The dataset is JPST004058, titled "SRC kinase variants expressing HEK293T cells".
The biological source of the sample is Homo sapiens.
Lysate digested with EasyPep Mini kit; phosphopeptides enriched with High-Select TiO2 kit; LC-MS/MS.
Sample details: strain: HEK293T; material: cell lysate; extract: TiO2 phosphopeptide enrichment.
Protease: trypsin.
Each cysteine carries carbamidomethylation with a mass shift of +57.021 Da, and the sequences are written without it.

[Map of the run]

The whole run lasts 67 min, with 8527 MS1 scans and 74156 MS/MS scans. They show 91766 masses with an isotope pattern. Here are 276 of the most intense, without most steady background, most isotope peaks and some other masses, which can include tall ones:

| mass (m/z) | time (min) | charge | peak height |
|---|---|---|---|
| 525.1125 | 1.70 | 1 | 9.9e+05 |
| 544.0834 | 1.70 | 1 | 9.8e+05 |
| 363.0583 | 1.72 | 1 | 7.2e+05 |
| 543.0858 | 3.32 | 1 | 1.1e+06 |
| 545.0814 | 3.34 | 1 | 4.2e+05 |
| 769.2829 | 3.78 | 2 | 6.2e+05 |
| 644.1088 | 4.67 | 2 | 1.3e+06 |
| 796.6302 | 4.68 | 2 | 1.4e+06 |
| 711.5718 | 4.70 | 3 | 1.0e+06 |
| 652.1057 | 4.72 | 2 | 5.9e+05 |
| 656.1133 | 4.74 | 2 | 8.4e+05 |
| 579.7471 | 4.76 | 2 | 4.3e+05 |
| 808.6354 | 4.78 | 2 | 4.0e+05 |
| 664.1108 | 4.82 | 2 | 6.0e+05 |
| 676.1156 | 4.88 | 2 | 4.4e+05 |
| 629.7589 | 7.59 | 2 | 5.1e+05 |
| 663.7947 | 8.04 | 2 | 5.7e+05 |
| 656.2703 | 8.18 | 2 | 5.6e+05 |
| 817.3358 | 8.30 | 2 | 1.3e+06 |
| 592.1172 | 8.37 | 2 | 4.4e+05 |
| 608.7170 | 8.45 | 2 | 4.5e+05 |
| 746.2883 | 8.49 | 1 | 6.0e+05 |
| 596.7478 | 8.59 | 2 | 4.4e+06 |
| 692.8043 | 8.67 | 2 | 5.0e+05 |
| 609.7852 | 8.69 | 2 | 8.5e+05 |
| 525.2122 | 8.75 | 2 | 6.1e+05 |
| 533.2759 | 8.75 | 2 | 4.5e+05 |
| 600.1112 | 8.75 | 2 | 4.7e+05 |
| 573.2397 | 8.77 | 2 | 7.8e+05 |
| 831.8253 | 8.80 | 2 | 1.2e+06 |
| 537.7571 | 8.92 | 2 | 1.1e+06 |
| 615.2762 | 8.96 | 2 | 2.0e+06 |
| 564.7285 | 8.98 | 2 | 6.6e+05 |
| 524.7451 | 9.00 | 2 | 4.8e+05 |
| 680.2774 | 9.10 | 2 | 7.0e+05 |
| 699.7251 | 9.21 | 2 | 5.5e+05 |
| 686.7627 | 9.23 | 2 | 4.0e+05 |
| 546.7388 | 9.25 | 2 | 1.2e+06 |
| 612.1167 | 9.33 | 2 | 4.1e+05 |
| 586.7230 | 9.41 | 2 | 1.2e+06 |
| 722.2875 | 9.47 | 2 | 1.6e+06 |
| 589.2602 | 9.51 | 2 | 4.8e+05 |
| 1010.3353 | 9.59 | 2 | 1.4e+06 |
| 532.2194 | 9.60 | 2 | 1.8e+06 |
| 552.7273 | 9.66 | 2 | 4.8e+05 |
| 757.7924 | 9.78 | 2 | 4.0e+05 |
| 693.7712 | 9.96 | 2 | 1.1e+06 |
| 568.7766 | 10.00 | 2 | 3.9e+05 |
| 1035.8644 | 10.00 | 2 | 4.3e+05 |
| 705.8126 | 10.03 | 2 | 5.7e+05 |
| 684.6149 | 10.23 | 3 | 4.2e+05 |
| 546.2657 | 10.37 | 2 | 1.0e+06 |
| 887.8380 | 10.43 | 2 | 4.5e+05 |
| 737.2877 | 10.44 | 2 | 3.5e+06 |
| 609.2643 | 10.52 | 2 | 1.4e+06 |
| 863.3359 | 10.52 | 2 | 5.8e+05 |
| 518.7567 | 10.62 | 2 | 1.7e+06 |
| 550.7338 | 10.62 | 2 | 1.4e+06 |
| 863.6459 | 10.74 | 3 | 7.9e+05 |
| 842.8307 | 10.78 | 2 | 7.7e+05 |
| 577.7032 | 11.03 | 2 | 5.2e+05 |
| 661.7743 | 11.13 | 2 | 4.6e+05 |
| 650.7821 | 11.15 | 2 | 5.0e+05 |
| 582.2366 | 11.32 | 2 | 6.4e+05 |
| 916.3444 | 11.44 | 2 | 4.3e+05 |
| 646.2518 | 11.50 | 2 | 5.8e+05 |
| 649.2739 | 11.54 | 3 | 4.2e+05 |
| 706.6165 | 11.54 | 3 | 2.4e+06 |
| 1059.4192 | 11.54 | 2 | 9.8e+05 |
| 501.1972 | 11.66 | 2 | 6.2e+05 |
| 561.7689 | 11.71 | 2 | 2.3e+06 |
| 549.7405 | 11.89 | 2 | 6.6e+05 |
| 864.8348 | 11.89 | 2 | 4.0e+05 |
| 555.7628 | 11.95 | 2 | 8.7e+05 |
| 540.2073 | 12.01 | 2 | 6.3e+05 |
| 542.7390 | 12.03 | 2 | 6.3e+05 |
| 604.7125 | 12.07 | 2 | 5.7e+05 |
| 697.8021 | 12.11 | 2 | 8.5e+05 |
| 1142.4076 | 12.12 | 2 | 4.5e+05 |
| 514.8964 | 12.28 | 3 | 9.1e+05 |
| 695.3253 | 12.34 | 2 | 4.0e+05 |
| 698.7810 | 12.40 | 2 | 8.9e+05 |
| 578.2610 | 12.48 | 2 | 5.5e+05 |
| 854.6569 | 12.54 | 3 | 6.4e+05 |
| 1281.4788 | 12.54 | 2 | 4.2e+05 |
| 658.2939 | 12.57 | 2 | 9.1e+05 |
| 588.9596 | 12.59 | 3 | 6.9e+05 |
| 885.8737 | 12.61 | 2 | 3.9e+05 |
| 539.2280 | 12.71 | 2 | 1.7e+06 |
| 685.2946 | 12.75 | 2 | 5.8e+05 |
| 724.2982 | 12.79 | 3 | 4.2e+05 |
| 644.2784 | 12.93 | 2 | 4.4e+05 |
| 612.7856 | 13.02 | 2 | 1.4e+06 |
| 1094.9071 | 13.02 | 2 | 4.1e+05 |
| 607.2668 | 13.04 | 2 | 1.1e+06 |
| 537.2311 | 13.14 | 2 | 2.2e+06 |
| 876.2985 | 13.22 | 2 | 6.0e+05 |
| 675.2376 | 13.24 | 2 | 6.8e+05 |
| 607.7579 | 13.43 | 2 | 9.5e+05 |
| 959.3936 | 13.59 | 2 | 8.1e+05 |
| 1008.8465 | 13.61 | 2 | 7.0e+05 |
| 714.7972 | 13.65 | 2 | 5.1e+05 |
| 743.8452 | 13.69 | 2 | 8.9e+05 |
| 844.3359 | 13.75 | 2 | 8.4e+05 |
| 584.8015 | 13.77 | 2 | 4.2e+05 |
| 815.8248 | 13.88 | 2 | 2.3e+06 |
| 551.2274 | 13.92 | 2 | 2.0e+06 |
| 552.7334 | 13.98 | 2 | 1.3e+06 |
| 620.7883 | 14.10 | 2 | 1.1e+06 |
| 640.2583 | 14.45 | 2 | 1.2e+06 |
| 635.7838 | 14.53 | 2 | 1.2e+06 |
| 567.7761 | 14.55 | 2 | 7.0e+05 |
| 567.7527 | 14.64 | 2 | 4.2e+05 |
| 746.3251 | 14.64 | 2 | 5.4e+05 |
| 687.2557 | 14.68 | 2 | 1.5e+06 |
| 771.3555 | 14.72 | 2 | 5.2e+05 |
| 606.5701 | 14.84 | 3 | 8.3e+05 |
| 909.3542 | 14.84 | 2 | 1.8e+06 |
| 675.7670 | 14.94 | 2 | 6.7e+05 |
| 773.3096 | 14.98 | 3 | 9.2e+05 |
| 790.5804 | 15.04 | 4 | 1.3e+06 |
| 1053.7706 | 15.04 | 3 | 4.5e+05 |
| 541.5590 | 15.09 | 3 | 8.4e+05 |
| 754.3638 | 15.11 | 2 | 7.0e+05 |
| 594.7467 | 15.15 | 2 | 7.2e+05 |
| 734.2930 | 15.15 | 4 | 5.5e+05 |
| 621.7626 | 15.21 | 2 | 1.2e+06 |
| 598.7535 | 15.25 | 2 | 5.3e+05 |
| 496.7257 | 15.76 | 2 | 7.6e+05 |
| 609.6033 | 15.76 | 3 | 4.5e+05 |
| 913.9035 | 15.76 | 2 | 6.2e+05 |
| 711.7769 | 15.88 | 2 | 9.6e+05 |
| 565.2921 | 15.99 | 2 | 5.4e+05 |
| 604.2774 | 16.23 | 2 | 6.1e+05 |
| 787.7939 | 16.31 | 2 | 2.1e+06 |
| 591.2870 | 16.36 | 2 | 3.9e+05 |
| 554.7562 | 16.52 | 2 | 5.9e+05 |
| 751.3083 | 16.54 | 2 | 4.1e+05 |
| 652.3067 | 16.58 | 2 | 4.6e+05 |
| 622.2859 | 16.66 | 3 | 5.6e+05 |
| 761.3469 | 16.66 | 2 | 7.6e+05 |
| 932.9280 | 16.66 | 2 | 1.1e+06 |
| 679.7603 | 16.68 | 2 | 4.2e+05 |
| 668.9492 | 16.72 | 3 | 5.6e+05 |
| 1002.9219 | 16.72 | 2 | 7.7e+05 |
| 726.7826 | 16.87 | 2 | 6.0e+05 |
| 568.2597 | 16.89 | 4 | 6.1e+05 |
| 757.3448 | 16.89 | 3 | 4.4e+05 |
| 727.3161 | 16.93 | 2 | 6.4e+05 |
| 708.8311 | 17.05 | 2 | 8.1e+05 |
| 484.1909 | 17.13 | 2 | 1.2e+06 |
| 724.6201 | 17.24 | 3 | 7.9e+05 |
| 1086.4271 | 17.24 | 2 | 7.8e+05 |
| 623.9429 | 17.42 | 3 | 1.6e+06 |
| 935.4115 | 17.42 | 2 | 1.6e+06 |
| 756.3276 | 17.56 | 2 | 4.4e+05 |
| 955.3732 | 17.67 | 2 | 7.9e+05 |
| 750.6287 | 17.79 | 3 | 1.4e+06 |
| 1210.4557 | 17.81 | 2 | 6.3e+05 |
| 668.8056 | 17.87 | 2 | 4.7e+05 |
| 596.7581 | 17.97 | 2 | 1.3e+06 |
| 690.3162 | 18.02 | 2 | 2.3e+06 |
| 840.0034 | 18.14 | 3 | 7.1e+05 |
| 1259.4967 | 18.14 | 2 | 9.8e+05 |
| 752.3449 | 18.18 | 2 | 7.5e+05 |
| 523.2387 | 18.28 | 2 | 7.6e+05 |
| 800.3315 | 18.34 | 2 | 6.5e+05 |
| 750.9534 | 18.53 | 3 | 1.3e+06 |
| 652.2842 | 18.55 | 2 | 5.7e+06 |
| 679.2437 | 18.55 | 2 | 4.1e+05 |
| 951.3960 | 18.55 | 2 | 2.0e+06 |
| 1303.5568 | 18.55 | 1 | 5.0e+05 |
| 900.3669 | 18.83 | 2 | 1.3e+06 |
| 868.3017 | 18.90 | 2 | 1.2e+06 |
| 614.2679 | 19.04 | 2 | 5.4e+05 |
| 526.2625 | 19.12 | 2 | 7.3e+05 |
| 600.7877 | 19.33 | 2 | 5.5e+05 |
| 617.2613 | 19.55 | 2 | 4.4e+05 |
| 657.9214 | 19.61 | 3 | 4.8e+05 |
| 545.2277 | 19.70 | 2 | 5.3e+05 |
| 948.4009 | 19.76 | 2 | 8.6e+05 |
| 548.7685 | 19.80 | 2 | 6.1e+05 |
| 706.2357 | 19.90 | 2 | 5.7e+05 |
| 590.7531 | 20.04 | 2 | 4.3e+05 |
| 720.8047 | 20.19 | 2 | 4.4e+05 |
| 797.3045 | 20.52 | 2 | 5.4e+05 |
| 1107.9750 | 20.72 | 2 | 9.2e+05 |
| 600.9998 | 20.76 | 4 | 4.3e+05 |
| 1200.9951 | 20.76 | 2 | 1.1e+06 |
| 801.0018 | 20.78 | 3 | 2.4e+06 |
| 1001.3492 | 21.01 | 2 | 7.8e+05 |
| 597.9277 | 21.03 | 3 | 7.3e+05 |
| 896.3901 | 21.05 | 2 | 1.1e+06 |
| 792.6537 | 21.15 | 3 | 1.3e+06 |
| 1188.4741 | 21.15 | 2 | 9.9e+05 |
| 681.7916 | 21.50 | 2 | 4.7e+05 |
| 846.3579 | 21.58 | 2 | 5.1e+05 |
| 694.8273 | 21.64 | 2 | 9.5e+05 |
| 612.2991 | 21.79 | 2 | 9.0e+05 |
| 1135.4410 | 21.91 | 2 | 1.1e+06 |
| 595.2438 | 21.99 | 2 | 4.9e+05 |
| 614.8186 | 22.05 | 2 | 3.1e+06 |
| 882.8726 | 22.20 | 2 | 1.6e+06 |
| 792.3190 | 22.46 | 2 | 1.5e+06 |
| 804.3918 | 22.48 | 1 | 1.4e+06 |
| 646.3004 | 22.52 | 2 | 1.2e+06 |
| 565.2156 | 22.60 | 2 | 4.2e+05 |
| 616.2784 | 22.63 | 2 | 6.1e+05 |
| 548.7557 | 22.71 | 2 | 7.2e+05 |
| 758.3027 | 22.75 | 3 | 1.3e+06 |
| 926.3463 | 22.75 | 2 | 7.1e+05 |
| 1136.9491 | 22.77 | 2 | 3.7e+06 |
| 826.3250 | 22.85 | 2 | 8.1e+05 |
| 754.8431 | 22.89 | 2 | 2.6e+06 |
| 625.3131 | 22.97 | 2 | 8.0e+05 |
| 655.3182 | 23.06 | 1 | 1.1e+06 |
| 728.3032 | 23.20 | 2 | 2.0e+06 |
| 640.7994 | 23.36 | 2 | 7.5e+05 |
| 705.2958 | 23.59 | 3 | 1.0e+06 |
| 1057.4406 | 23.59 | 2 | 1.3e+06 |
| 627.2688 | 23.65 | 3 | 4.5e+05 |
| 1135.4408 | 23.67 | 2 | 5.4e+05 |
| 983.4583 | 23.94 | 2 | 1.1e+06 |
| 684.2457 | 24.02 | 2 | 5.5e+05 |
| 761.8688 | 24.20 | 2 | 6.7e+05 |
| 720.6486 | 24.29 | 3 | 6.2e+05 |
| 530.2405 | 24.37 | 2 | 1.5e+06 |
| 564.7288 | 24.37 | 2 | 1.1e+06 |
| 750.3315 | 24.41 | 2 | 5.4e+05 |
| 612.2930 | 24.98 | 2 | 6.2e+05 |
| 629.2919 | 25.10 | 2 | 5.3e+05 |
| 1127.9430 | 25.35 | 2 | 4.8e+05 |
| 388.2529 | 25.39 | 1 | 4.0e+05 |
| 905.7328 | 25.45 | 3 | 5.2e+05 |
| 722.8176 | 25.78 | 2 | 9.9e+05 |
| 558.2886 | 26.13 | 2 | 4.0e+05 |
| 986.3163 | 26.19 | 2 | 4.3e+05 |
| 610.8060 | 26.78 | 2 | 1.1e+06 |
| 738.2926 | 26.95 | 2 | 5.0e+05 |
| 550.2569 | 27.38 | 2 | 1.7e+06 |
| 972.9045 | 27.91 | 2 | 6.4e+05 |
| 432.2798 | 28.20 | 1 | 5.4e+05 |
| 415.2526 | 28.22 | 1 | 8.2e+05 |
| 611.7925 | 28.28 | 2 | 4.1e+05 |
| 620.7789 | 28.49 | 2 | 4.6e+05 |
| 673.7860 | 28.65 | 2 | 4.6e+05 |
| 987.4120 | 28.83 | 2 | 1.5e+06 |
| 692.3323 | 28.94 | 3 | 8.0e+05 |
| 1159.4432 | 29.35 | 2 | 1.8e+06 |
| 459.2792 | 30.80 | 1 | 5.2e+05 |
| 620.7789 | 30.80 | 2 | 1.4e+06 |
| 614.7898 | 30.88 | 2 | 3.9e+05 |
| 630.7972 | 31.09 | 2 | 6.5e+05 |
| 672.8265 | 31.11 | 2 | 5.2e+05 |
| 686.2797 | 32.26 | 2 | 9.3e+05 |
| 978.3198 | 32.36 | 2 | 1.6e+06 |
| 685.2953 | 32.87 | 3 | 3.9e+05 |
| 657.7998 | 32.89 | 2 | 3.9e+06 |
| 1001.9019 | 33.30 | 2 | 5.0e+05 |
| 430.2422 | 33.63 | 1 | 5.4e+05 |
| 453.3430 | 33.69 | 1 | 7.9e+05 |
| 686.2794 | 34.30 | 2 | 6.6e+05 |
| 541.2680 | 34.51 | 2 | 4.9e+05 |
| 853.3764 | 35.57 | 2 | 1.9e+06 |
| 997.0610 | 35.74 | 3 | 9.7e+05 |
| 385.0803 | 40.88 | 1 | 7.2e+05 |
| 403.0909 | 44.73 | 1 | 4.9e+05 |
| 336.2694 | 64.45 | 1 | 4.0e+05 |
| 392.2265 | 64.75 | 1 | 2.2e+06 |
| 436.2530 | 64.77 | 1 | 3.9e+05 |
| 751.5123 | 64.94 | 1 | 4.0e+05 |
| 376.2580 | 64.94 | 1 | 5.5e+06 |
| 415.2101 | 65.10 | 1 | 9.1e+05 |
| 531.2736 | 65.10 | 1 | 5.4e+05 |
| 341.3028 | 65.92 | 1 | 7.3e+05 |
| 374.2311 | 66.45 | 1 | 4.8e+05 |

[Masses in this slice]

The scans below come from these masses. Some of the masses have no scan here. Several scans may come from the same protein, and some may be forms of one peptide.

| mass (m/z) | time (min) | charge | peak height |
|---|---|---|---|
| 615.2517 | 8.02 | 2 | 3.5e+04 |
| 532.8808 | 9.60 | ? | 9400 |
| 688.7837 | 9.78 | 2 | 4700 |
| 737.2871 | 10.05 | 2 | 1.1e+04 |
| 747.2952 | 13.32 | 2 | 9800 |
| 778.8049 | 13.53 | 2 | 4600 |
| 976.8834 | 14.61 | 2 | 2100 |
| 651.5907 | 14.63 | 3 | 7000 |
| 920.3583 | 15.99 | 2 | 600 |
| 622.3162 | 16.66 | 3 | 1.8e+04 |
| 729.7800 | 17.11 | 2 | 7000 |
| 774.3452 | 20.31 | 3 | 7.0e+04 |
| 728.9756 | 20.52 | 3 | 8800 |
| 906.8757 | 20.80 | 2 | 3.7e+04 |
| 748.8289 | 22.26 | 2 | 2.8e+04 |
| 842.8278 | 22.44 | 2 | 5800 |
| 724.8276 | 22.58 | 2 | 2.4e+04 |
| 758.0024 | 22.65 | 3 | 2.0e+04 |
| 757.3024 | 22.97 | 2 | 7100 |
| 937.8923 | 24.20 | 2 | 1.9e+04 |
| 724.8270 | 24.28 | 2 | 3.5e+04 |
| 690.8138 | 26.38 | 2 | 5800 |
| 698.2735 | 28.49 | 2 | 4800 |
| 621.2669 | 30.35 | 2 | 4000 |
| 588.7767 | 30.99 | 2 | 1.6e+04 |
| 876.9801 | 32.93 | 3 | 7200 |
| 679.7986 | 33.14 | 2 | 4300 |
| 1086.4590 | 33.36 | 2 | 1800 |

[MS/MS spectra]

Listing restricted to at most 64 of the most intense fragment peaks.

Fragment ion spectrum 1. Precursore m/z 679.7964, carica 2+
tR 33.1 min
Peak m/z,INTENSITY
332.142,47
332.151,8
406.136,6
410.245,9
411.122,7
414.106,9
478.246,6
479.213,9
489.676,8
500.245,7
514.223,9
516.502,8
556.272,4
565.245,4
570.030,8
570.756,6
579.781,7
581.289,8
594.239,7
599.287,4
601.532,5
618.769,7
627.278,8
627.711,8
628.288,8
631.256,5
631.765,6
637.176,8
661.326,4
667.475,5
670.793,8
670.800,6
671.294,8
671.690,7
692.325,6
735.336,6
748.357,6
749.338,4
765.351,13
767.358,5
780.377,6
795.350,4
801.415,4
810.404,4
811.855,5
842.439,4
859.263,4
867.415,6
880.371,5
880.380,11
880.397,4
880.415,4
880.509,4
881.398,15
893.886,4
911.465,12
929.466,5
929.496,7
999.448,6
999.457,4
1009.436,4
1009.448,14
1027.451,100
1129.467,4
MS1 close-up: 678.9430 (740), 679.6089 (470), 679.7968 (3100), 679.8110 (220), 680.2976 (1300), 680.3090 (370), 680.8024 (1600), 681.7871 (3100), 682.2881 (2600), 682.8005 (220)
Ion assignments: y3+ = 332.142; y4+ = 479.213; b9++ = 514.223; b5+ = 565.245; y5+ = 594.239; b11-NH3++ = 618.769; b11++ = 627.278; parent-H2O++ = 670.793; parent-NH3++ = 671.294; b7+ = 765.351; b8+ = 880.380; b9-H3PO4+ = 929.466; a9+ = 999.457; b9-H2O+ = 1009.436; b9+ = 1027.451; y10+ = 1129.467
Ranked matches:
- KTS(+79.97)PASLDFPES 80%
- KTSPAS(+79.97)LDFPES 10%
- KT(+79.97)SPASLDFPES 10%
The fragments leave the site open.

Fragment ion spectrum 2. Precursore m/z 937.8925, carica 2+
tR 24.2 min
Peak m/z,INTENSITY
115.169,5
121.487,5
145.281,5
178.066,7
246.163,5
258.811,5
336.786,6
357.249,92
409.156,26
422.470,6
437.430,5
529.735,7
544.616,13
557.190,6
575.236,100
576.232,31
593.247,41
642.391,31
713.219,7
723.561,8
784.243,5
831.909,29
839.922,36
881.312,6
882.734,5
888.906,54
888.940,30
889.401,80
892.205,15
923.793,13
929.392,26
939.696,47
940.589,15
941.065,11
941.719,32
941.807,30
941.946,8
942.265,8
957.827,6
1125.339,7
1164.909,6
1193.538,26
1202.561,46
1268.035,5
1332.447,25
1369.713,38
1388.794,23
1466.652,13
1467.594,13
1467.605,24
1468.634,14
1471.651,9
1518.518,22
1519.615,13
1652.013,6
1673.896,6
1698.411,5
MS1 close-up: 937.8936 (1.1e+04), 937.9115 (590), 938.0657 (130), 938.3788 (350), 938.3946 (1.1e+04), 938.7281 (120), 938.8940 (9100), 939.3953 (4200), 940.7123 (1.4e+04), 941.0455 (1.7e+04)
Ion assignments: y3+ = 357.249; b3+ = 409.156; b5-H3PO4+ = 575.236; y6+ = 642.391; parent-H3PO4++ = 888.906; parent-H3PO4++ M+1 = 889.401; parent-NH3++ = 929.392; y11+ = 1202.561; b11+ = 1332.447; y13+ = 1466.652; b13+ = 1518.518
Ranked matches:
- RAT(+79.97)PS(+79.97)PCSSEVGEPIK 85%
- something else 15%

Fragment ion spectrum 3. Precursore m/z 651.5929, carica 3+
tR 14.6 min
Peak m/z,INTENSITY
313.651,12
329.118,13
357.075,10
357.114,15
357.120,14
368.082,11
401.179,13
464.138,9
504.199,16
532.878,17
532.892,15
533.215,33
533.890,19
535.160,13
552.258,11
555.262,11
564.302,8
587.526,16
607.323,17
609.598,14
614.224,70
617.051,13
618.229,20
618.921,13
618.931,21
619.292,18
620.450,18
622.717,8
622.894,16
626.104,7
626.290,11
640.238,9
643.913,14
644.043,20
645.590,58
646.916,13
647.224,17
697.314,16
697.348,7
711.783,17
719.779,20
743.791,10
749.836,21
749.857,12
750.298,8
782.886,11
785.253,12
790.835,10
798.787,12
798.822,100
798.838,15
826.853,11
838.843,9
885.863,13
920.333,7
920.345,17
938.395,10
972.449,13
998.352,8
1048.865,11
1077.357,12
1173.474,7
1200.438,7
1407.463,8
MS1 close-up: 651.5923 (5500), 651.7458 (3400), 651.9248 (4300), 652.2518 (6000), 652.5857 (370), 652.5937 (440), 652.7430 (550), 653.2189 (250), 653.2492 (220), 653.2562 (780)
Ion assignments: y5++ = 313.651; b2+ = 357.120; y3-NH3+ = 401.179; y4+ = 555.262; parent-H3PO4+++ = 618.931; y5+ = 626.290; parent-H2O+++ = 645.590; b5+ = 697.314; y11++ = 750.298; y12++ = 798.822; y13++ = 920.345
Ranked matches:
- IY(+79.97)PSREEY(+79.97)EAHQDR 90%

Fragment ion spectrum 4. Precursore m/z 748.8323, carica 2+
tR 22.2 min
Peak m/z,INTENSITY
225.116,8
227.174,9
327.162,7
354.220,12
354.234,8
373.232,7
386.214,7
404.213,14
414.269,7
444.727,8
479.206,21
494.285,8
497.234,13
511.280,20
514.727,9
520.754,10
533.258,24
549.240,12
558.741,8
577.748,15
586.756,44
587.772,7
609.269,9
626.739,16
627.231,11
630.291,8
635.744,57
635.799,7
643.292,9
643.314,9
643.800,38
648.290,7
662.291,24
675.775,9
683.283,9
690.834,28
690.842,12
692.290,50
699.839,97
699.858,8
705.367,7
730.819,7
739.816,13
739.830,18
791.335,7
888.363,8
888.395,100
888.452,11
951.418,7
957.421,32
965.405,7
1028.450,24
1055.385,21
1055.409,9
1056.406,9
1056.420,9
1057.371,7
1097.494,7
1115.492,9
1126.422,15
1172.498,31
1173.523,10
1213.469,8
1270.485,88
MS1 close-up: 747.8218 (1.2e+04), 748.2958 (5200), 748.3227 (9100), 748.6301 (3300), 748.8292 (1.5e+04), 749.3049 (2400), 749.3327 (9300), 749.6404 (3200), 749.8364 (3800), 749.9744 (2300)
Ion assignments: b2+ = 227.174; y3+ = 404.213; y8-H3PO4++ = 479.206; b6-H3PO4+ = 511.280; y9-H3PO4++ = 514.727; y4+ = 533.258; y11-H3PO4++ = 586.756; b6+ = 609.269; y11-H2O++ = 626.739; y11-NH3++ = 627.231; y11++ = 635.744; y12-H3PO4++ = 643.292; y5+ = 662.291; y12-H2O++ = 683.283; y12++ = 692.290; parent-H3PO4++ = 699.839; parent-H2O++ = 739.830; y6+ = 791.335; y7+ = 888.395; y8-H3PO4+ = 957.421; y9-H3PO4+ = 1028.450; y8+ = 1055.385; y10-H3PO4+ = 1115.492; y9+ = 1126.422; y11-H3PO4+ = 1172.498; y10+ = 1213.469; y11+ = 1270.485
Ranked matches:
- ILGSAS(+79.97)PEEEQEK 99%

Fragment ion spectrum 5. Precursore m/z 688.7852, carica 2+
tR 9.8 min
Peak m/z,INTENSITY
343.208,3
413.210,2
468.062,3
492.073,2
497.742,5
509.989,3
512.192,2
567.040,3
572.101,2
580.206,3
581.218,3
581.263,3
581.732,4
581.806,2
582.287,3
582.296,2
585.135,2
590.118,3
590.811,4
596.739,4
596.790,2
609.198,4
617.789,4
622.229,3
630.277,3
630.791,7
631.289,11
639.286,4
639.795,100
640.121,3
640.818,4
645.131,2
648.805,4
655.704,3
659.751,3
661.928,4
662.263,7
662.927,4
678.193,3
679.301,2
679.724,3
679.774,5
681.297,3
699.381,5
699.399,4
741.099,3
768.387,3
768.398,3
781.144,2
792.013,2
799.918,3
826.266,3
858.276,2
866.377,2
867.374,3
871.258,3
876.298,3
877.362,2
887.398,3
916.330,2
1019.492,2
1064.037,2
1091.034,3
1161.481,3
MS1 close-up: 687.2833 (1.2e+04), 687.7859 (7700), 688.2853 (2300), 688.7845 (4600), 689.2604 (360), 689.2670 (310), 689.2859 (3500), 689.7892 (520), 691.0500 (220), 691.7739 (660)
Ion assignments: y3+ = 343.208; b4-H3PO4+ = 413.210; y9++ = 497.742; b5-H3PO4+ = 580.206; parent-H3PO4++ = 639.795; b5+ = 678.193; parent-H2O++ = 679.774; y7+ = 699.381; y8-H3PO4+ = 768.398; b7-H2O+ = 858.276; y8+ = 866.377; b7+ = 876.298
Ranked matches:
- S(+79.97)QSKS(+79.97)PTGTPAR 55%
- SQS(+79.97)KS(+79.97)PTGTPAR 35%
The fragments leave the site open.

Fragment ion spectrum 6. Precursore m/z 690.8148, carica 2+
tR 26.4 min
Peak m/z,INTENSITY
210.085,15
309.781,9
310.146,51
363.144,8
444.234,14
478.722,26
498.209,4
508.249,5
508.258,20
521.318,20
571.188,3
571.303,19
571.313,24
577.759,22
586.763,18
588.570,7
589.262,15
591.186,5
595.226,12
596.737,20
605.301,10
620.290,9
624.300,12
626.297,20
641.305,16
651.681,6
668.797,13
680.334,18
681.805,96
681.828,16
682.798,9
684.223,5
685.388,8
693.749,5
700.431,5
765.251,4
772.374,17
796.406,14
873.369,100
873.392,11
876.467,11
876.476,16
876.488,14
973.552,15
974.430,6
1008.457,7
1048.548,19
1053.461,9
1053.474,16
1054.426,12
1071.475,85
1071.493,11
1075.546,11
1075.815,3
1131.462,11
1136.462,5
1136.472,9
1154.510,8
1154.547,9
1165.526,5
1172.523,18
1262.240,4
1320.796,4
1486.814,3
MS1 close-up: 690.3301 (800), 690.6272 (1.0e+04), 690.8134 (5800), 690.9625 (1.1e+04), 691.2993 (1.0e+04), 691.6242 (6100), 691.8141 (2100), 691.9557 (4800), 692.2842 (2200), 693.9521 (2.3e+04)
Ion assignments: b3+ = 310.146; b5+ = 508.249; y10-H2O++ = 577.759; y10++ = 586.763; b6+ = 605.301; parent-H2O++ = 681.805; y7+ = 873.369; y8+ = 974.430; y9-H2O+ = 1053.461; y9-NH3+ = 1054.426; y9+ = 1071.475; b10-H2O+ = 1131.462; y10-H2O+ = 1154.510; y10+ = 1172.523
Ranked matches:
- AHTPTPGIY(+79.97)MGR 65%
- something else 35%

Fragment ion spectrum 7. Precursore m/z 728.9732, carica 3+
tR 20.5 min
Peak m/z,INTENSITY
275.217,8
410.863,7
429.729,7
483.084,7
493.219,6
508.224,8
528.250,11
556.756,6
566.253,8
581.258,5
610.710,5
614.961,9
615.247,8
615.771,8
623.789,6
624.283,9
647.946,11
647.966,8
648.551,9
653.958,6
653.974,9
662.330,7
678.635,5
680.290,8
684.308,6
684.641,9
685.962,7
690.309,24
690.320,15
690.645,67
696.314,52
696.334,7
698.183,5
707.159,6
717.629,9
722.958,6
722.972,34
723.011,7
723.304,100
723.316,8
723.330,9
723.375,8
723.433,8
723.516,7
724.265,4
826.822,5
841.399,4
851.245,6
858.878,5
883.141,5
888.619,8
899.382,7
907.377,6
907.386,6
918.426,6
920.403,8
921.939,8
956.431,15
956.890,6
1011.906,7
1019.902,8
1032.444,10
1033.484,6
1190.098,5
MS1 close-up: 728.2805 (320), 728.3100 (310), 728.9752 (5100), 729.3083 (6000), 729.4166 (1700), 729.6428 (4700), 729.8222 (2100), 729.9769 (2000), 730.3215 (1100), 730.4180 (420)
Ion assignments: b9++ = 528.250; b10++ = 556.756; y10-H3PO4++ = 566.253; b5-H2O+ = 581.258; y10++ = 615.247; y5+ = 662.330; y17+++ = 685.962; parent-H3PO4+++ = 696.314; parent-H2O+++ = 722.972; parent-NH3+++ = 723.304; b14++ = 826.822; b7+ = 841.399; y16-H3PO4++ = 921.939; b8+ = 956.431; b17++ = 1019.902; y9-H3PO4+ = 1032.444
Ranked matches:
- EDKPEIEDVGS(+79.97)DEEEEKK 60%
- something else 40%

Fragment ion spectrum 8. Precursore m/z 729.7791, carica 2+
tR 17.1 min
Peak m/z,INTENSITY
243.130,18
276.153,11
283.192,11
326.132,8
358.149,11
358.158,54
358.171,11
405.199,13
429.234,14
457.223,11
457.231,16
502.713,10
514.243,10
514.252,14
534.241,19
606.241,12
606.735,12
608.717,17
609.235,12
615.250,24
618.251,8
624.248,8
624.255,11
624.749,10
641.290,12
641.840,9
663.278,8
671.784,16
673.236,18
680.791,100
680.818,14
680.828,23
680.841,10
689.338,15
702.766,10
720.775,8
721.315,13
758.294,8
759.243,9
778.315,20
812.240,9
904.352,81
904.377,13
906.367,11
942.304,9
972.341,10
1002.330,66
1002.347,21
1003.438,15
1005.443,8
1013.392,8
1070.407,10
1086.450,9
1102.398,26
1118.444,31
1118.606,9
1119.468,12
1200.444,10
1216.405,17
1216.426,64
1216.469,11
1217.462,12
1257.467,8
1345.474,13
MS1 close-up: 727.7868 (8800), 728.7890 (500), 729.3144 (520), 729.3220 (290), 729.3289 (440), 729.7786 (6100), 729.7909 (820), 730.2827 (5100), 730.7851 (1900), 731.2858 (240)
Ion assignments: b2+ = 243.130; y2+ = 276.153; b3+ = 358.158; y3+ = 405.199; a4+ = 429.234; b4+ = 457.231; b5+ = 514.252; y4+ = 534.241; y10++ = 608.717; y11-H3PO4++ = 624.248; y11-H3PO4++ M+1 = 624.749; y5+ = 663.278; y11++ = 673.236; parent-H3PO4++ = 680.791; parent-H2O++ = 720.775; y6+ = 778.315; y8-H3PO4+ = 904.352; y8+ = 1002.330; y9-H3PO4+ = 1003.438; y10-H3PO4+ = 1118.444; y10+ = 1216.426; y11+ = 1345.474
Ranked matches:
- IEDVGS(+79.97)DEEEEK 99%

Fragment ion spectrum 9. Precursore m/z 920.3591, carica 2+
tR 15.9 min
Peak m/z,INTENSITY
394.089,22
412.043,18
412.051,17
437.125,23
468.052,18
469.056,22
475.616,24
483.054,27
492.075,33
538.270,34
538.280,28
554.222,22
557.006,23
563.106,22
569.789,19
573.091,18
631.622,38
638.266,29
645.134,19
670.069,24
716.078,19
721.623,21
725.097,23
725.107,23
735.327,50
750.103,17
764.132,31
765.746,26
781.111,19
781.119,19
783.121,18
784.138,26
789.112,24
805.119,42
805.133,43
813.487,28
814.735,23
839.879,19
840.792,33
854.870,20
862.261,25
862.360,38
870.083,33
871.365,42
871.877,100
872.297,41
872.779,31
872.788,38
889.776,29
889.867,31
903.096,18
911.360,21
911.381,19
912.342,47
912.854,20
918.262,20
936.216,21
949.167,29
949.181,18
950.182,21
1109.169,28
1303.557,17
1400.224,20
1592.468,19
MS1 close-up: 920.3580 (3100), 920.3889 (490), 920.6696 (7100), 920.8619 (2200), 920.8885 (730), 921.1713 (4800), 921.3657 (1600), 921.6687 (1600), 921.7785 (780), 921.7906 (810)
Ion assignments: y5+ = 538.270; parent-H3PO4++ = 871.365; parent-H2O++ = 911.360
Ranked matches:
- GTDS(+79.97)QAM(+15.99)EEEKPEGHV 45%
- GT(+79.97)DSQAM(+15.99)EEEKPEGHV 15%
- something else 40%
The fragments leave the site open.

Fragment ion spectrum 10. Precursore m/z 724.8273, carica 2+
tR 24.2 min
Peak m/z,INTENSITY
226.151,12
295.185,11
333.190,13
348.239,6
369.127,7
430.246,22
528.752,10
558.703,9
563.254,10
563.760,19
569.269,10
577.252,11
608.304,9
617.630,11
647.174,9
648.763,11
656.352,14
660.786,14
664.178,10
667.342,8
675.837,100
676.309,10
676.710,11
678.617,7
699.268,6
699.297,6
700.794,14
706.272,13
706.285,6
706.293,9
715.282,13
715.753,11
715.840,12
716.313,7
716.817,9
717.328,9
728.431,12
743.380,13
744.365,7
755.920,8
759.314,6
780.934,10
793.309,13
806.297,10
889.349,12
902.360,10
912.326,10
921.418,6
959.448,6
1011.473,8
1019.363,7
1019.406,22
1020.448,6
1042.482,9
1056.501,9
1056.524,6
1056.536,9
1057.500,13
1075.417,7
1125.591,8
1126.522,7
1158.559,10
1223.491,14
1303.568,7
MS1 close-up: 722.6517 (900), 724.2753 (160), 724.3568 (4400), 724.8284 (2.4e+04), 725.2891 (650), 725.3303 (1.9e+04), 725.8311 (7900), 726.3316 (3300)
Ion assignments: b2+ = 226.151; y2+ = 333.190; y3+ = 430.246; y9++ = 528.752; y10-H3PO4++ = 563.254; b6-H3PO4+ = 608.304; y5+ = 656.352; y11++ = 660.786; parent-H3PO4++ = 675.837; b6+ = 706.285; parent-NH3++ = 716.313; parent-NH3++ M+1 = 716.817; y6+ = 743.380; b7+ = 793.309; b9-H3PO4+ = 921.418; y8+ = 959.448; b9+ = 1019.406; y9+ = 1056.501; y10+ = 1223.491
Ranked matches:
- KPS(+79.97)PSESPEPWK 99%

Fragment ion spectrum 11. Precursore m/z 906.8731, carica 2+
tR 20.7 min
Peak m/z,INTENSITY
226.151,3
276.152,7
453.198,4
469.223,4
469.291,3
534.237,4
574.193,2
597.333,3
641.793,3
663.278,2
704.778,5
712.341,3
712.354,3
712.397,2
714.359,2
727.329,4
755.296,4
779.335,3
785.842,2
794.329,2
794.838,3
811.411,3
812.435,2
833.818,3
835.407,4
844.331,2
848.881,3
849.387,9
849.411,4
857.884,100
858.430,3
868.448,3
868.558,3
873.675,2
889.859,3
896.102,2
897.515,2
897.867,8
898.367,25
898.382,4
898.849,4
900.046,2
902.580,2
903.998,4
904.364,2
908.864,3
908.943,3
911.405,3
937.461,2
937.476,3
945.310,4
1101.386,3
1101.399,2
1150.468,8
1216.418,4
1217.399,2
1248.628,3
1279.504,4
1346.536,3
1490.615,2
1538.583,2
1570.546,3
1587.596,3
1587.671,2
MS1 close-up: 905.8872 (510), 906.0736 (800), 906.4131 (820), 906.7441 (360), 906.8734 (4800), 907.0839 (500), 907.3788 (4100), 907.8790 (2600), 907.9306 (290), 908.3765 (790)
Compared with scan 8, this peptide measures about 354.19 Da heavier. Recurring here: scan 8's y2+, y4+, y5+ and y10+. Moved by the same mass: scan 8's b3+ to 712.354 (b6+ here), b4+ to 811.411 (b7+ here), b5+ to 868.448 (b8+ here).
Ion assignments: b2+ = 226.151; y2+ = 276.152; y4+ = 534.237; b5+ = 597.333; y5+ = 663.278; b12++ = 704.778; b6+ = 712.354; b7+ = 811.411; b14++ = 833.818; parent-H3PO4++ = 857.884; b8+ = 868.448; parent-H2O++ = 897.867; parent-NH3++ = 898.367; y8-H3PO4+ = 904.364; b9-H3PO4+ = 937.461; y7+ = 945.310; y9+ = 1101.399; b10+ = 1150.468; y10+ = 1216.418; b11+ = 1279.504; y13-NH3+ = 1570.546; y13+ = 1587.596
Ranked matches:
- KPEIEDVGS(+79.97)DEEEEK 99%

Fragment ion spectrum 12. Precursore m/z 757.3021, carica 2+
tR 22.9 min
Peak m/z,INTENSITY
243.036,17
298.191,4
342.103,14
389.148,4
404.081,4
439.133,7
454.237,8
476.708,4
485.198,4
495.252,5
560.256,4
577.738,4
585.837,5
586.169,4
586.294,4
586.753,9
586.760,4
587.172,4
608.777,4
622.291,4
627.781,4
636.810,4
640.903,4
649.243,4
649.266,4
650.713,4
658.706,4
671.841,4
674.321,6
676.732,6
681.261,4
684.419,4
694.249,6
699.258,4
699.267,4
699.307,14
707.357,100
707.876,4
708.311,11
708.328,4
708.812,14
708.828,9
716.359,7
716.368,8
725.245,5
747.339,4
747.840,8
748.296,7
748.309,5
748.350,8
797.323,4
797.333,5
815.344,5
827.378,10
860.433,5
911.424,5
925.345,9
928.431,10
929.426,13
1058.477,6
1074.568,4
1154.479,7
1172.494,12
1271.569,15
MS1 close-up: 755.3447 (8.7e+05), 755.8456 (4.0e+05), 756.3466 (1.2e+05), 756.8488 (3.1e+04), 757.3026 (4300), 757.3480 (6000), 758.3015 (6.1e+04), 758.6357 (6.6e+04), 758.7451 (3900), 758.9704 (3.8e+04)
Ion assignments: y2+ = 243.036; y3+ = 342.103; b10-H2O++ = 577.738; y5+ = 586.169; b10++ = 586.753; b11-NH3++ = 627.781; y11++ = 649.266; y6-H2O+ = 681.261; y6+ = 699.258; parent-H3PO4++ = 708.311; parent-H3PO4++ M+1 = 708.812; parent-H2O++ = 748.296; b7-H2O+ = 797.333; b7+ = 815.344; y8-H3PO4+ = 827.378; y8+ = 925.345; b8+ = 928.431; b10-H2O+ = 1154.479; b10+ = 1172.494; b11+ = 1271.569
Ranked matches:
- ESEDKPEIEDVGS(+79.97) 99%

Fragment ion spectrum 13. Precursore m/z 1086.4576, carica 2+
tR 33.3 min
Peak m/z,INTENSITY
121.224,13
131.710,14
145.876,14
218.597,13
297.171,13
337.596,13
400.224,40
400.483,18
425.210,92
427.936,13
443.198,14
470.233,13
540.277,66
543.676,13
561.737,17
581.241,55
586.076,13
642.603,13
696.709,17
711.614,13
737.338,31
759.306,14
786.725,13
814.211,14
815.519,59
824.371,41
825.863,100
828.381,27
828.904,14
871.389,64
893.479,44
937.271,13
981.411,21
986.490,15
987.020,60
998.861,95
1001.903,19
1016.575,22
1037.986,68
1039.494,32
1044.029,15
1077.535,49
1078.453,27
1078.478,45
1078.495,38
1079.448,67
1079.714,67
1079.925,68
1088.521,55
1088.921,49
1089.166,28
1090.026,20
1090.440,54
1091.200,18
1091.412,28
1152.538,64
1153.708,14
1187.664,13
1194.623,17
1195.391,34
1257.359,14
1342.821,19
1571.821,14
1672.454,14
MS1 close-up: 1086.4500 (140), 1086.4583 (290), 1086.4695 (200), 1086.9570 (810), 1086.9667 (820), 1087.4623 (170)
Ion assignments: y3+ = 400.224; b5-H2O+ = 425.210; b6+ = 540.277; y4+ = 581.241; y6+ = 737.338; y7+ = 824.371
Ranked matches:
- GGLNTPLHES(+79.97)DFSGVT(+79.97)PQR 80%
- something else 20%

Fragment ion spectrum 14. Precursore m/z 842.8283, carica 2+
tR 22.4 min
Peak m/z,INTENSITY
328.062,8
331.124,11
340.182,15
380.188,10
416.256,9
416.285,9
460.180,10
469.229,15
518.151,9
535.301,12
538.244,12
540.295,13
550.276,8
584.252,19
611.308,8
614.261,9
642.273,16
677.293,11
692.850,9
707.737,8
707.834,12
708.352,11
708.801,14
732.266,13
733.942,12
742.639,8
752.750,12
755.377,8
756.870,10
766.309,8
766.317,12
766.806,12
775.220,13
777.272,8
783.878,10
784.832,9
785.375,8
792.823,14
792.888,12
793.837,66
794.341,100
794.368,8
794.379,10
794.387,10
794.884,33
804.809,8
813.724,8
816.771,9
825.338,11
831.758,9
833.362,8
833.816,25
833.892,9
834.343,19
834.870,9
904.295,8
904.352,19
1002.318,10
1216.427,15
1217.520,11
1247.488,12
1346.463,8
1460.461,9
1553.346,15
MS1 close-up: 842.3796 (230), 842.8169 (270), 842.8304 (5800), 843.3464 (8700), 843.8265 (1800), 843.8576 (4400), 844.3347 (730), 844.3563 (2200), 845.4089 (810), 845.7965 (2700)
Against scan 8, the neutral mass is about 226.10 Da heavier. Recurring here: scan 8's y8+ and y10+. Shifted by that mass: that scan's b2+ to 469.229 (b4+ here), b3+ to 584.252 (b5+ here).
Ion assignments: b3+ = 340.182; b4+ = 469.229; b5+ = 584.252; parent-H3PO4++ = 793.837; parent-H3PO4++ M+1 = 794.341; parent-H2O++ = 833.816; y8-H3PO4+ = 904.352; y8+ = 1002.318; y10+ = 1216.427; y11-H3PO4+ = 1247.488
Ranked matches:
- PEIEDVGS(+79.97)DEEEEK 65%
- something else 35%

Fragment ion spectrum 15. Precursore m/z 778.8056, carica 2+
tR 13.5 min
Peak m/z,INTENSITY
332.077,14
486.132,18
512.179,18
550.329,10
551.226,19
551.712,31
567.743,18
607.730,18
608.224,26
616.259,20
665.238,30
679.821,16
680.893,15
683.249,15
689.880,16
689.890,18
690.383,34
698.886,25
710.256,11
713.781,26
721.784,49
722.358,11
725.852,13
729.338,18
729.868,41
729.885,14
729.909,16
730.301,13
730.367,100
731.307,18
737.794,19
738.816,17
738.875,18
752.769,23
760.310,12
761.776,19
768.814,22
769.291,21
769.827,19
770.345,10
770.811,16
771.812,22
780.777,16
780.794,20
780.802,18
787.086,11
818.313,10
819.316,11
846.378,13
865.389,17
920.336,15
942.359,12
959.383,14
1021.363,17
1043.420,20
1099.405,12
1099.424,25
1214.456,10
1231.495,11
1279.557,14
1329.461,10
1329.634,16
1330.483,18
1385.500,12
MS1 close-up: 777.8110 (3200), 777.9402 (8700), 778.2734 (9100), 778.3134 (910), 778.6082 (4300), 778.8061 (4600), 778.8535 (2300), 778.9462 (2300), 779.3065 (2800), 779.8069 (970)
Ion assignments: y3+ = 486.132; y10++ = 607.730; b6+ = 616.259; y11++ = 665.238; y12++ = 721.784; b8+ = 818.313; y9+ = 1099.424; y10+ = 1214.456; y11+ = 1329.461
Ranked matches:
- NIDDGTSDRPY(+79.97)SH 65%
- NIDDGTSDRPYS(+79.97)H 30%
The fragments leave the site open.

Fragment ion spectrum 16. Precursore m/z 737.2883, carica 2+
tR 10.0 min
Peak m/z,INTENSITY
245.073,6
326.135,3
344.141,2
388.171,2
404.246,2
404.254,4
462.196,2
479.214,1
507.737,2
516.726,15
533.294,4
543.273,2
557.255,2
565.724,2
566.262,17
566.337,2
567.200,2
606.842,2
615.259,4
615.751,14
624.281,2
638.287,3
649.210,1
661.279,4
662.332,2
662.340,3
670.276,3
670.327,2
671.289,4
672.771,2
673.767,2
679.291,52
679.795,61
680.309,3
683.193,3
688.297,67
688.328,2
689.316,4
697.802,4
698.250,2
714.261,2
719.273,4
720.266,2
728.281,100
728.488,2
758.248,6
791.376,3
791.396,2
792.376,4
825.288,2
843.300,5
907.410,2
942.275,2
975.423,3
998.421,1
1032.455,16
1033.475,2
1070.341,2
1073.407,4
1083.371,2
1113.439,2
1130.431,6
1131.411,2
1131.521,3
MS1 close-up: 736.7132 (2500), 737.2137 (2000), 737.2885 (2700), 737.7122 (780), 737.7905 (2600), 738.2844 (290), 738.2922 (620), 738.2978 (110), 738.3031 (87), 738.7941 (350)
Ion assignments: b2+ = 245.073; b3-H2O+ = 326.135; b3+ = 344.141; y3+ = 404.254; y9-H3PO4++ = 516.726; y4+ = 533.294; y9++ = 565.724; y10-H3PO4++ = 566.262; y10++ = 615.259; y5+ = 662.332; y11++ = 672.771; b6+ = 683.193; parent-H3PO4++ = 688.297; b7-H3PO4+ = 714.261; parent-H2O++ = 728.281; y6+ = 791.376; b8-H3PO4+ = 843.300; y8-H3PO4+ = 975.423; y9-H3PO4+ = 1032.455; b9+ = 1070.341; y8+ = 1073.407; y9+ = 1130.431; y10-H3PO4+ = 1131.521
Ranked matches:
- EDVGS(+79.97)DEEEEKK 99%

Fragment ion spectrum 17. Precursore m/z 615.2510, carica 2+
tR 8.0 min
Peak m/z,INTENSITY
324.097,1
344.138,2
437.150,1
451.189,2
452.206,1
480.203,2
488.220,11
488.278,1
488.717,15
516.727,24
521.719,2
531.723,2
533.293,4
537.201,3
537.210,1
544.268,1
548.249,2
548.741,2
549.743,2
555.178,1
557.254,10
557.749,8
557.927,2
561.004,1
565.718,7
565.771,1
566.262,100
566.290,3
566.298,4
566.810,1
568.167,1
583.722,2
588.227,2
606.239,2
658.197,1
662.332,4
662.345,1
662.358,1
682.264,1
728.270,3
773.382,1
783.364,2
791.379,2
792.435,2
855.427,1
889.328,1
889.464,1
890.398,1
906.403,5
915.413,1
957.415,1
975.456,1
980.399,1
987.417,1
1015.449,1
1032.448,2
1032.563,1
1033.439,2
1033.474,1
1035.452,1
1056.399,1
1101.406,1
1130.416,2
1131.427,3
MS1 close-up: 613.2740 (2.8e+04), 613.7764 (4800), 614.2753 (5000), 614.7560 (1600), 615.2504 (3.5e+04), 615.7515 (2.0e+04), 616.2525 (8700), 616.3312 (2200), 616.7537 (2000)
Against scan 16, the neutral mass is about 244.07 Da lighter. Shared peaks include that scan's y4+, y5+, y6+, y9+ and y9++.
Ion assignments: b3+ = 324.097; y8-H3PO4++ = 488.220; y9-H3PO4++ = 516.727; y4+ = 533.293; y8++ = 537.201; y9++ = 565.718; parent-H3PO4++ = 566.262; b5+ = 568.167; parent-H2O++ = 606.239; y5+ = 662.332; b7-H3PO4+ = 728.270; y6-H2O+ = 773.382; y6+ = 791.379; y7+ = 906.403; y9-H3PO4+ = 1032.448; y9+ = 1130.416
Ranked matches:
- VGS(+79.97)DEEEEKK 99%

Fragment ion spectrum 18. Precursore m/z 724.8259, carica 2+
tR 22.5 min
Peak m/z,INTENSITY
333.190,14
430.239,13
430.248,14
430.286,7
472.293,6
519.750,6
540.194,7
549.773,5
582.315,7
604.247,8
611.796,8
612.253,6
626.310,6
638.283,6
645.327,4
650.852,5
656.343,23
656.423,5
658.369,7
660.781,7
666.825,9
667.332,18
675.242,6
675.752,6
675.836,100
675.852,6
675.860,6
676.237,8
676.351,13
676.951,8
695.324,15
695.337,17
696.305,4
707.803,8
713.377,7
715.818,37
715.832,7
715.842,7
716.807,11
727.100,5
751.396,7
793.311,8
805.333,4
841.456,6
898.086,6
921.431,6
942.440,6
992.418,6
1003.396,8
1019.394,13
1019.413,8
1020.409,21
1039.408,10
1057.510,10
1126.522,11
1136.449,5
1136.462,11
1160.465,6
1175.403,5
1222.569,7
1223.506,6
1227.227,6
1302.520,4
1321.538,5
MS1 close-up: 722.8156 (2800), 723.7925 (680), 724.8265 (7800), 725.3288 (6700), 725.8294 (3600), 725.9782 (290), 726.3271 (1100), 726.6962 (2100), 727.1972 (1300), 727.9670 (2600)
Same precursor as scan 10, but 2 min earlier. A modification may sit on another residue here, which would move the fragments between the two sites. The peaks in common include that scan's b7+, b9+, y2+, y3+, y5+, y10+ and y11++.
Ion assignments: y2+ = 333.190; y3+ = 430.248; y9-H3PO4++ = 519.750; y11-H3PO4++ = 611.796; y10++ = 612.253; b6+ = 626.310; y5+ = 656.343; y11++ = 660.781; parent-H3PO4++ = 675.836; b7-H3PO4+ = 695.337; parent-H2O++ = 715.818; b7+ = 793.311; y6-H2O+ = 805.333; b9-H3PO4+ = 921.431; b9+ = 1019.413; y8+ = 1039.408; y9+ = 1136.462; y11-H3PO4+ = 1222.569; y10+ = 1223.506; b11+ = 1302.520
Ranked matches:
- KPSPSES(+79.97)PEPWK 95%

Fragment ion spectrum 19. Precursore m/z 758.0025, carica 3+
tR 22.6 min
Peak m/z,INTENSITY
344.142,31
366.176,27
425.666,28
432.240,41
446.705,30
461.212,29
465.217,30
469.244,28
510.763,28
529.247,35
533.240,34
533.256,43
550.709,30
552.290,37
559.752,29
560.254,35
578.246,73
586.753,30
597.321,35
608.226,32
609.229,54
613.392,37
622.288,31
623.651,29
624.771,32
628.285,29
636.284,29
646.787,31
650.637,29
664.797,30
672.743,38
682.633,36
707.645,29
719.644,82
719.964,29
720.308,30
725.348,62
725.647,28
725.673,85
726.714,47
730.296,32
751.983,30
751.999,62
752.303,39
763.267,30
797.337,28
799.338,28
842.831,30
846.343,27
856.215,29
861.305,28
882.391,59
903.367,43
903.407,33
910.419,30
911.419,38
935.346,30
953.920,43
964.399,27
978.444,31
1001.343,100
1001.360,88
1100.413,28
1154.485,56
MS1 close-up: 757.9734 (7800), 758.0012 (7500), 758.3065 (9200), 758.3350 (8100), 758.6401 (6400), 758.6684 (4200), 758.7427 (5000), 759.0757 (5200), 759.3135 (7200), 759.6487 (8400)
Ion assignments: b3+ = 366.176; y4+ = 432.240; b9++ = 469.244; b10-H3PO4++ = 510.763; b10++ = 559.752; b10++ M+1 = 560.254; parent-H3PO4+++ = 725.348; parent-H2O+++ = 751.999; y17++ = 953.920; b17++ = 964.399; y10+ = 1154.485
Ranked matches:
- VEHGSGLTRT(+79.97)PSS(+79.97)EEISPTK 55%
- VEHGSGLTRT(+79.97)PSSEEIS(+79.97)PTK 10%
- VEHGSGLTRT(+79.97)PS(+79.97)SEEISPTK 10%
- VEHGS(+79.97)GLTRTPSS(+79.97)EEISPTK 5%
- something else 20%
The fragments leave the site open.

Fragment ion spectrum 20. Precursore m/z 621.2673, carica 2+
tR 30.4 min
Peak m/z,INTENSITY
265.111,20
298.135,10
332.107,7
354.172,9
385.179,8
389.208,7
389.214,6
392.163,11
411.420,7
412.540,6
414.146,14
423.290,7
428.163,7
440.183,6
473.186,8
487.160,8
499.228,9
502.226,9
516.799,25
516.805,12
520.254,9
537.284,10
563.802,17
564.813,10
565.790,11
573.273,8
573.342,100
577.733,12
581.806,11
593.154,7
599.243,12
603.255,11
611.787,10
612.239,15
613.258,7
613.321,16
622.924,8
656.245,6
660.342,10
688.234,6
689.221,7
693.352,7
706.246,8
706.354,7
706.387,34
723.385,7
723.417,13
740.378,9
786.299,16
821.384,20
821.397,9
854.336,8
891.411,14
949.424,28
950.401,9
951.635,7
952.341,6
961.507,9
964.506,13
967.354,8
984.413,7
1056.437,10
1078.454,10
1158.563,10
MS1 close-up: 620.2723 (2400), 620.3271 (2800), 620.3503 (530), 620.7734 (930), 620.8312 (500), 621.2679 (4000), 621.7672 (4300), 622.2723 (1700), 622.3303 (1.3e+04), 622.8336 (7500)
Ion assignments: y3+ = 389.214; b4+ = 593.154; b5-H2O+ = 688.234; b5+ = 706.246; y6+ = 706.387; y7+ = 949.424; b7+ = 967.354; y8+ = 1078.454
Ranked matches:
- YEY(+79.97)GIFNQK 90%

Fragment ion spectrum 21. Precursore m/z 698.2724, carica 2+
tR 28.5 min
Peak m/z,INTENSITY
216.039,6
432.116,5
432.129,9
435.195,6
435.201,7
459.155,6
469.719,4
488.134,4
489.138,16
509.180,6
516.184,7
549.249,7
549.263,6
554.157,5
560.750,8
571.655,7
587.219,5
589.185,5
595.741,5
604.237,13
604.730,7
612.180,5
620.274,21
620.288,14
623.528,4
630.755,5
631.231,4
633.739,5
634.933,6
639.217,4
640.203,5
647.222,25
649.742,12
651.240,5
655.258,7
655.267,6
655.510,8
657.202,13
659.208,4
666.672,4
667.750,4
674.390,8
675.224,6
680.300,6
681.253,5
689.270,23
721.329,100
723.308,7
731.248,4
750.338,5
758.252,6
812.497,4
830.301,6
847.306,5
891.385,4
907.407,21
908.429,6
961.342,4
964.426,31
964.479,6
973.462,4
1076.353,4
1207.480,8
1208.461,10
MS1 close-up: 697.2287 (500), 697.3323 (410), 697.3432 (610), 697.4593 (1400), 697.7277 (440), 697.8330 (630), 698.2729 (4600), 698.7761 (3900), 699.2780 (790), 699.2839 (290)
Ion assignments: b3+ = 432.116; y3+ = 435.201; b4+ = 489.138; y4+ = 549.249; y9++ = 604.237; y5+ = 620.288; a5+ = 647.222; b5-H2O+ = 657.202; b5+ = 675.224; parent-H2O++ = 689.270; y6+ = 721.329; b6-H2O+ = 758.252; b7+ = 847.306; y7+ = 907.407; b8+ = 961.342; y8+ = 964.426; y9+ = 1207.480
Ranked matches:
- STY(+79.97)GWTANMER 98%

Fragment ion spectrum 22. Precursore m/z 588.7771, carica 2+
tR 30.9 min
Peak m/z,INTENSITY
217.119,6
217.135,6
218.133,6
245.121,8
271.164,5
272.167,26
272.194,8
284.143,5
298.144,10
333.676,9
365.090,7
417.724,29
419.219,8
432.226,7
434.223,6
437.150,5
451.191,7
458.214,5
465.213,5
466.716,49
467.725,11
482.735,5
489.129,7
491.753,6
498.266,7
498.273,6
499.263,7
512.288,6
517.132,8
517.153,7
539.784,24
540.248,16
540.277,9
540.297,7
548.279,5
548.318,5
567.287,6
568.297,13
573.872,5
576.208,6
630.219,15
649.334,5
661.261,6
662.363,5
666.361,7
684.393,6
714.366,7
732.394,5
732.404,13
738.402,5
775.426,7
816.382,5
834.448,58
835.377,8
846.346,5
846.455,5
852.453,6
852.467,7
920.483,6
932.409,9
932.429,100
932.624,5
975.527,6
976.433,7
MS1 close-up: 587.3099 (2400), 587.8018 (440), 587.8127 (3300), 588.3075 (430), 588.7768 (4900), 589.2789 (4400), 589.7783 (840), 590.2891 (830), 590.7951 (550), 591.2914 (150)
Ion assignments: a2+ = 217.135; y2+ = 272.167; y5-H3PO4++ = 284.143; y6-H3PO4++ = 333.676; y8-H3PO4++ = 417.724; y8++ = 466.716; y4+ = 498.266; b5+ = 512.288; parent-H3PO4++ = 539.784; y9++ = 540.248; y5-H3PO4+ = 567.287; b6-H2O+ = 661.261; y6-H3PO4+ = 666.361; y8-H3PO4+ = 834.448; y7+ = 835.377; y8+ = 932.429
Ranked matches:
- PFPAVS(+79.97)PEPR 99%

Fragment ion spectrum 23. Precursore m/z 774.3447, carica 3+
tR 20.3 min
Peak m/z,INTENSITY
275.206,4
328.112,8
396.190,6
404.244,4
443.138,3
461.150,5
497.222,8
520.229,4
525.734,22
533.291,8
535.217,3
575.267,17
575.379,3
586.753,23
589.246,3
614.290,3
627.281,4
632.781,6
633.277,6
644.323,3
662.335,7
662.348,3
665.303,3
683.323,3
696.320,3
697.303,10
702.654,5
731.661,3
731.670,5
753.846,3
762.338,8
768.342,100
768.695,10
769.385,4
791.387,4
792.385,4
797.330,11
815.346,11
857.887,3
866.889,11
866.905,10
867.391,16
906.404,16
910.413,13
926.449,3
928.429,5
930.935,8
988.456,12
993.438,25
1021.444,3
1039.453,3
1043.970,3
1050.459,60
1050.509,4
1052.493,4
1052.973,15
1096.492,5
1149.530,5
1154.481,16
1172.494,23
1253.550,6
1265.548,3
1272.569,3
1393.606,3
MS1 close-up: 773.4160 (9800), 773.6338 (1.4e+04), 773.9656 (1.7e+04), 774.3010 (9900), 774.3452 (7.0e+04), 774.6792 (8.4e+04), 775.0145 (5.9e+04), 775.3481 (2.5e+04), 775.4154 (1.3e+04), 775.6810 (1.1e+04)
Against scan 12, the neutral mass is about 807.42 Da heavier. Recurring here: scan 12's b7+, b8+, b10+ and b10++. Shifted by that mass, divided by the ion's charge: that scan's y2+ to 1050.459 (y9+ here), y3+ to 1149.530 (y10+ here), y5+ to 1393.606 (y12+ here), y11++ to 1052.973 (y18++ here).
Ion assignments: y2+ = 275.206; b3-H2O+ = 328.112; y6++ = 396.190; b4-H2O+ = 443.138; b4+ = 461.150; y8++ = 497.222; b9-H2O++ = 520.229; y9++ = 525.734; y4+ = 533.291; y10++ = 575.267; b10++ = 586.753; b5+ = 589.246; b11-H2O++ = 627.281; y11++ = 632.781; y11++ M+1 = 633.277; y5-H2O+ = 644.323; y5+ = 662.335; internal PEIEDV = 683.323; y12++ = 697.303; y13++ = 753.846; parent-H2O+++ = 768.342; y6+ = 791.387; b7-H2O+ = 797.330; b7+ = 815.346; y15-H2O++ = 857.887; y15++ = 866.889; y15++ M+1 = 867.391; y7+ = 906.404; b8-H2O+ = 910.413; b8+ = 928.429; y16++ = 930.935; y17++ = 988.456; y8+ = 993.438; b9-H2O+ = 1039.453; y18-H2O++ = 1043.970; y9+ = 1050.459; y18++ = 1052.973; y19++ = 1096.492; y10+ = 1149.530; b10-H2O+ = 1154.481; b10+ = 1172.494; b11-H2O+ = 1253.550; y12+ = 1393.606
Ranked matches:
- ESEDKPEIEDVGSDEEEEKK 99%

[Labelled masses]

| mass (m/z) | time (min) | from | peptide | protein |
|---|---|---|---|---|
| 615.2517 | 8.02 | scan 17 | VGS(+79.97)DEEEEKK | HSP90AA1 (or a close relative) |
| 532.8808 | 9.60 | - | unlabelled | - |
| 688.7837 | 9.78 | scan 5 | S(+79.97)QSKS(+79.97)PTGTPAR (site uncertain) | TRA2A |
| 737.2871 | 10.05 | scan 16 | EDVGS(+79.97)DEEEEKK | HSP90AA1 (or a close relative) |
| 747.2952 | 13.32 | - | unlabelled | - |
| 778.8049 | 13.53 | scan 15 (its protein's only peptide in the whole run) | NIDDGTSDRPY(+79.97)SH (site uncertain) | RPL27 (rests on one peptide) |
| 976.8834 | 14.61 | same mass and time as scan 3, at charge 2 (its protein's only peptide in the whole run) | IY(+79.97)PSREEY(+79.97)EAHQDR | RING1 (rests on one peptide) |
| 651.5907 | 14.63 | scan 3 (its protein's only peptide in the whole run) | IY(+79.97)PSREEY(+79.97)EAHQDR | RING1 (rests on one peptide) |
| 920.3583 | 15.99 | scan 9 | GTDS(+79.97)QAM(+15.99)EEEKPEGHV (only a guess) | FKBP5, if the peptide is right |
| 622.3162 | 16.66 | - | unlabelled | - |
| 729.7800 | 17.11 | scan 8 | IEDVGS(+79.97)DEEEEK | HSP90AA1 (or a close relative) |
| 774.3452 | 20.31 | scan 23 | ESEDKPEIEDVGSDEEEEKK | HSP90AA1 |
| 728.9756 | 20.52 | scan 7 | EDKPEIEDVGS(+79.97)DEEEEKK (uncertain) | HSP90AA1, if the peptide is right |
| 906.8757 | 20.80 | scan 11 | KPEIEDVGS(+79.97)DEEEEK | HSP90AA1 (or a close relative) |
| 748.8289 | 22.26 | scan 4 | ILGSAS(+79.97)PEEEQEK | SZRD1 |
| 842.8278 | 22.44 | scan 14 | PEIEDVGS(+79.97)DEEEEK (uncertain) | HSP90AA1 (or a close relative), if the peptide is right |
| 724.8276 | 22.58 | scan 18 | KPSPSES(+79.97)PEPWK | CHAMP1 |
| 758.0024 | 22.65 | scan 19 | VEHGSGLTRT(+79.97)PSS(+79.97)EEISPTK (site uncertain) | RALBP1 |
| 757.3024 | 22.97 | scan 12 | ESEDKPEIEDVGS(+79.97) | HSP90AA1 |
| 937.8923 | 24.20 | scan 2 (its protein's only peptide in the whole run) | RAT(+79.97)PS(+79.97)PCSSEVGEPIK | TSHZ3 (rests on one peptide) |
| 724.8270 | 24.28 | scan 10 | KPS(+79.97)PSESPEPWK | CHAMP1 |
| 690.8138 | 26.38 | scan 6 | AHTPTPGIY(+79.97)MGR (uncertain) | TRA2A, if the peptide is right |
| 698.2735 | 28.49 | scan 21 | STY(+79.97)GWTANMER | HSP90AA1 (or a close relative) |
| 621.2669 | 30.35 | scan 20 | YEY(+79.97)GIFNQK | PYGL |
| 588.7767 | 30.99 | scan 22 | PFPAVS(+79.97)PEPR | CHAMP1 |
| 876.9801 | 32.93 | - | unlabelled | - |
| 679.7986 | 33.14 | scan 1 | KTS(+79.97)PASLDFPES (site uncertain) | CHAMP1 |
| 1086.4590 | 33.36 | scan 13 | GGLNTPLHES(+79.97)DFSGVT(+79.97)PQR (uncertain) | CDC5L, if the peptide is right |

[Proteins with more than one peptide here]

- Scans 1, 10, 18 and 22: 3 peptides of Chromosome alignment-maintaining phosphoprotein 1 (CHAMP1, Q96JM3). These scans cover residues 280-301 and 457-468 of its 812 residues.
- Scans 8, 11, 12, 16, 17, 21 and 23: 7 peptides of Heat shock protein HSP 90-alpha (HSP90AA1, P07900). These scans cover residues 251-270 and 602-612 of its 732 residues. 5 of the peptides could also come from a close relative. Scans 7 and 14 may belong here too.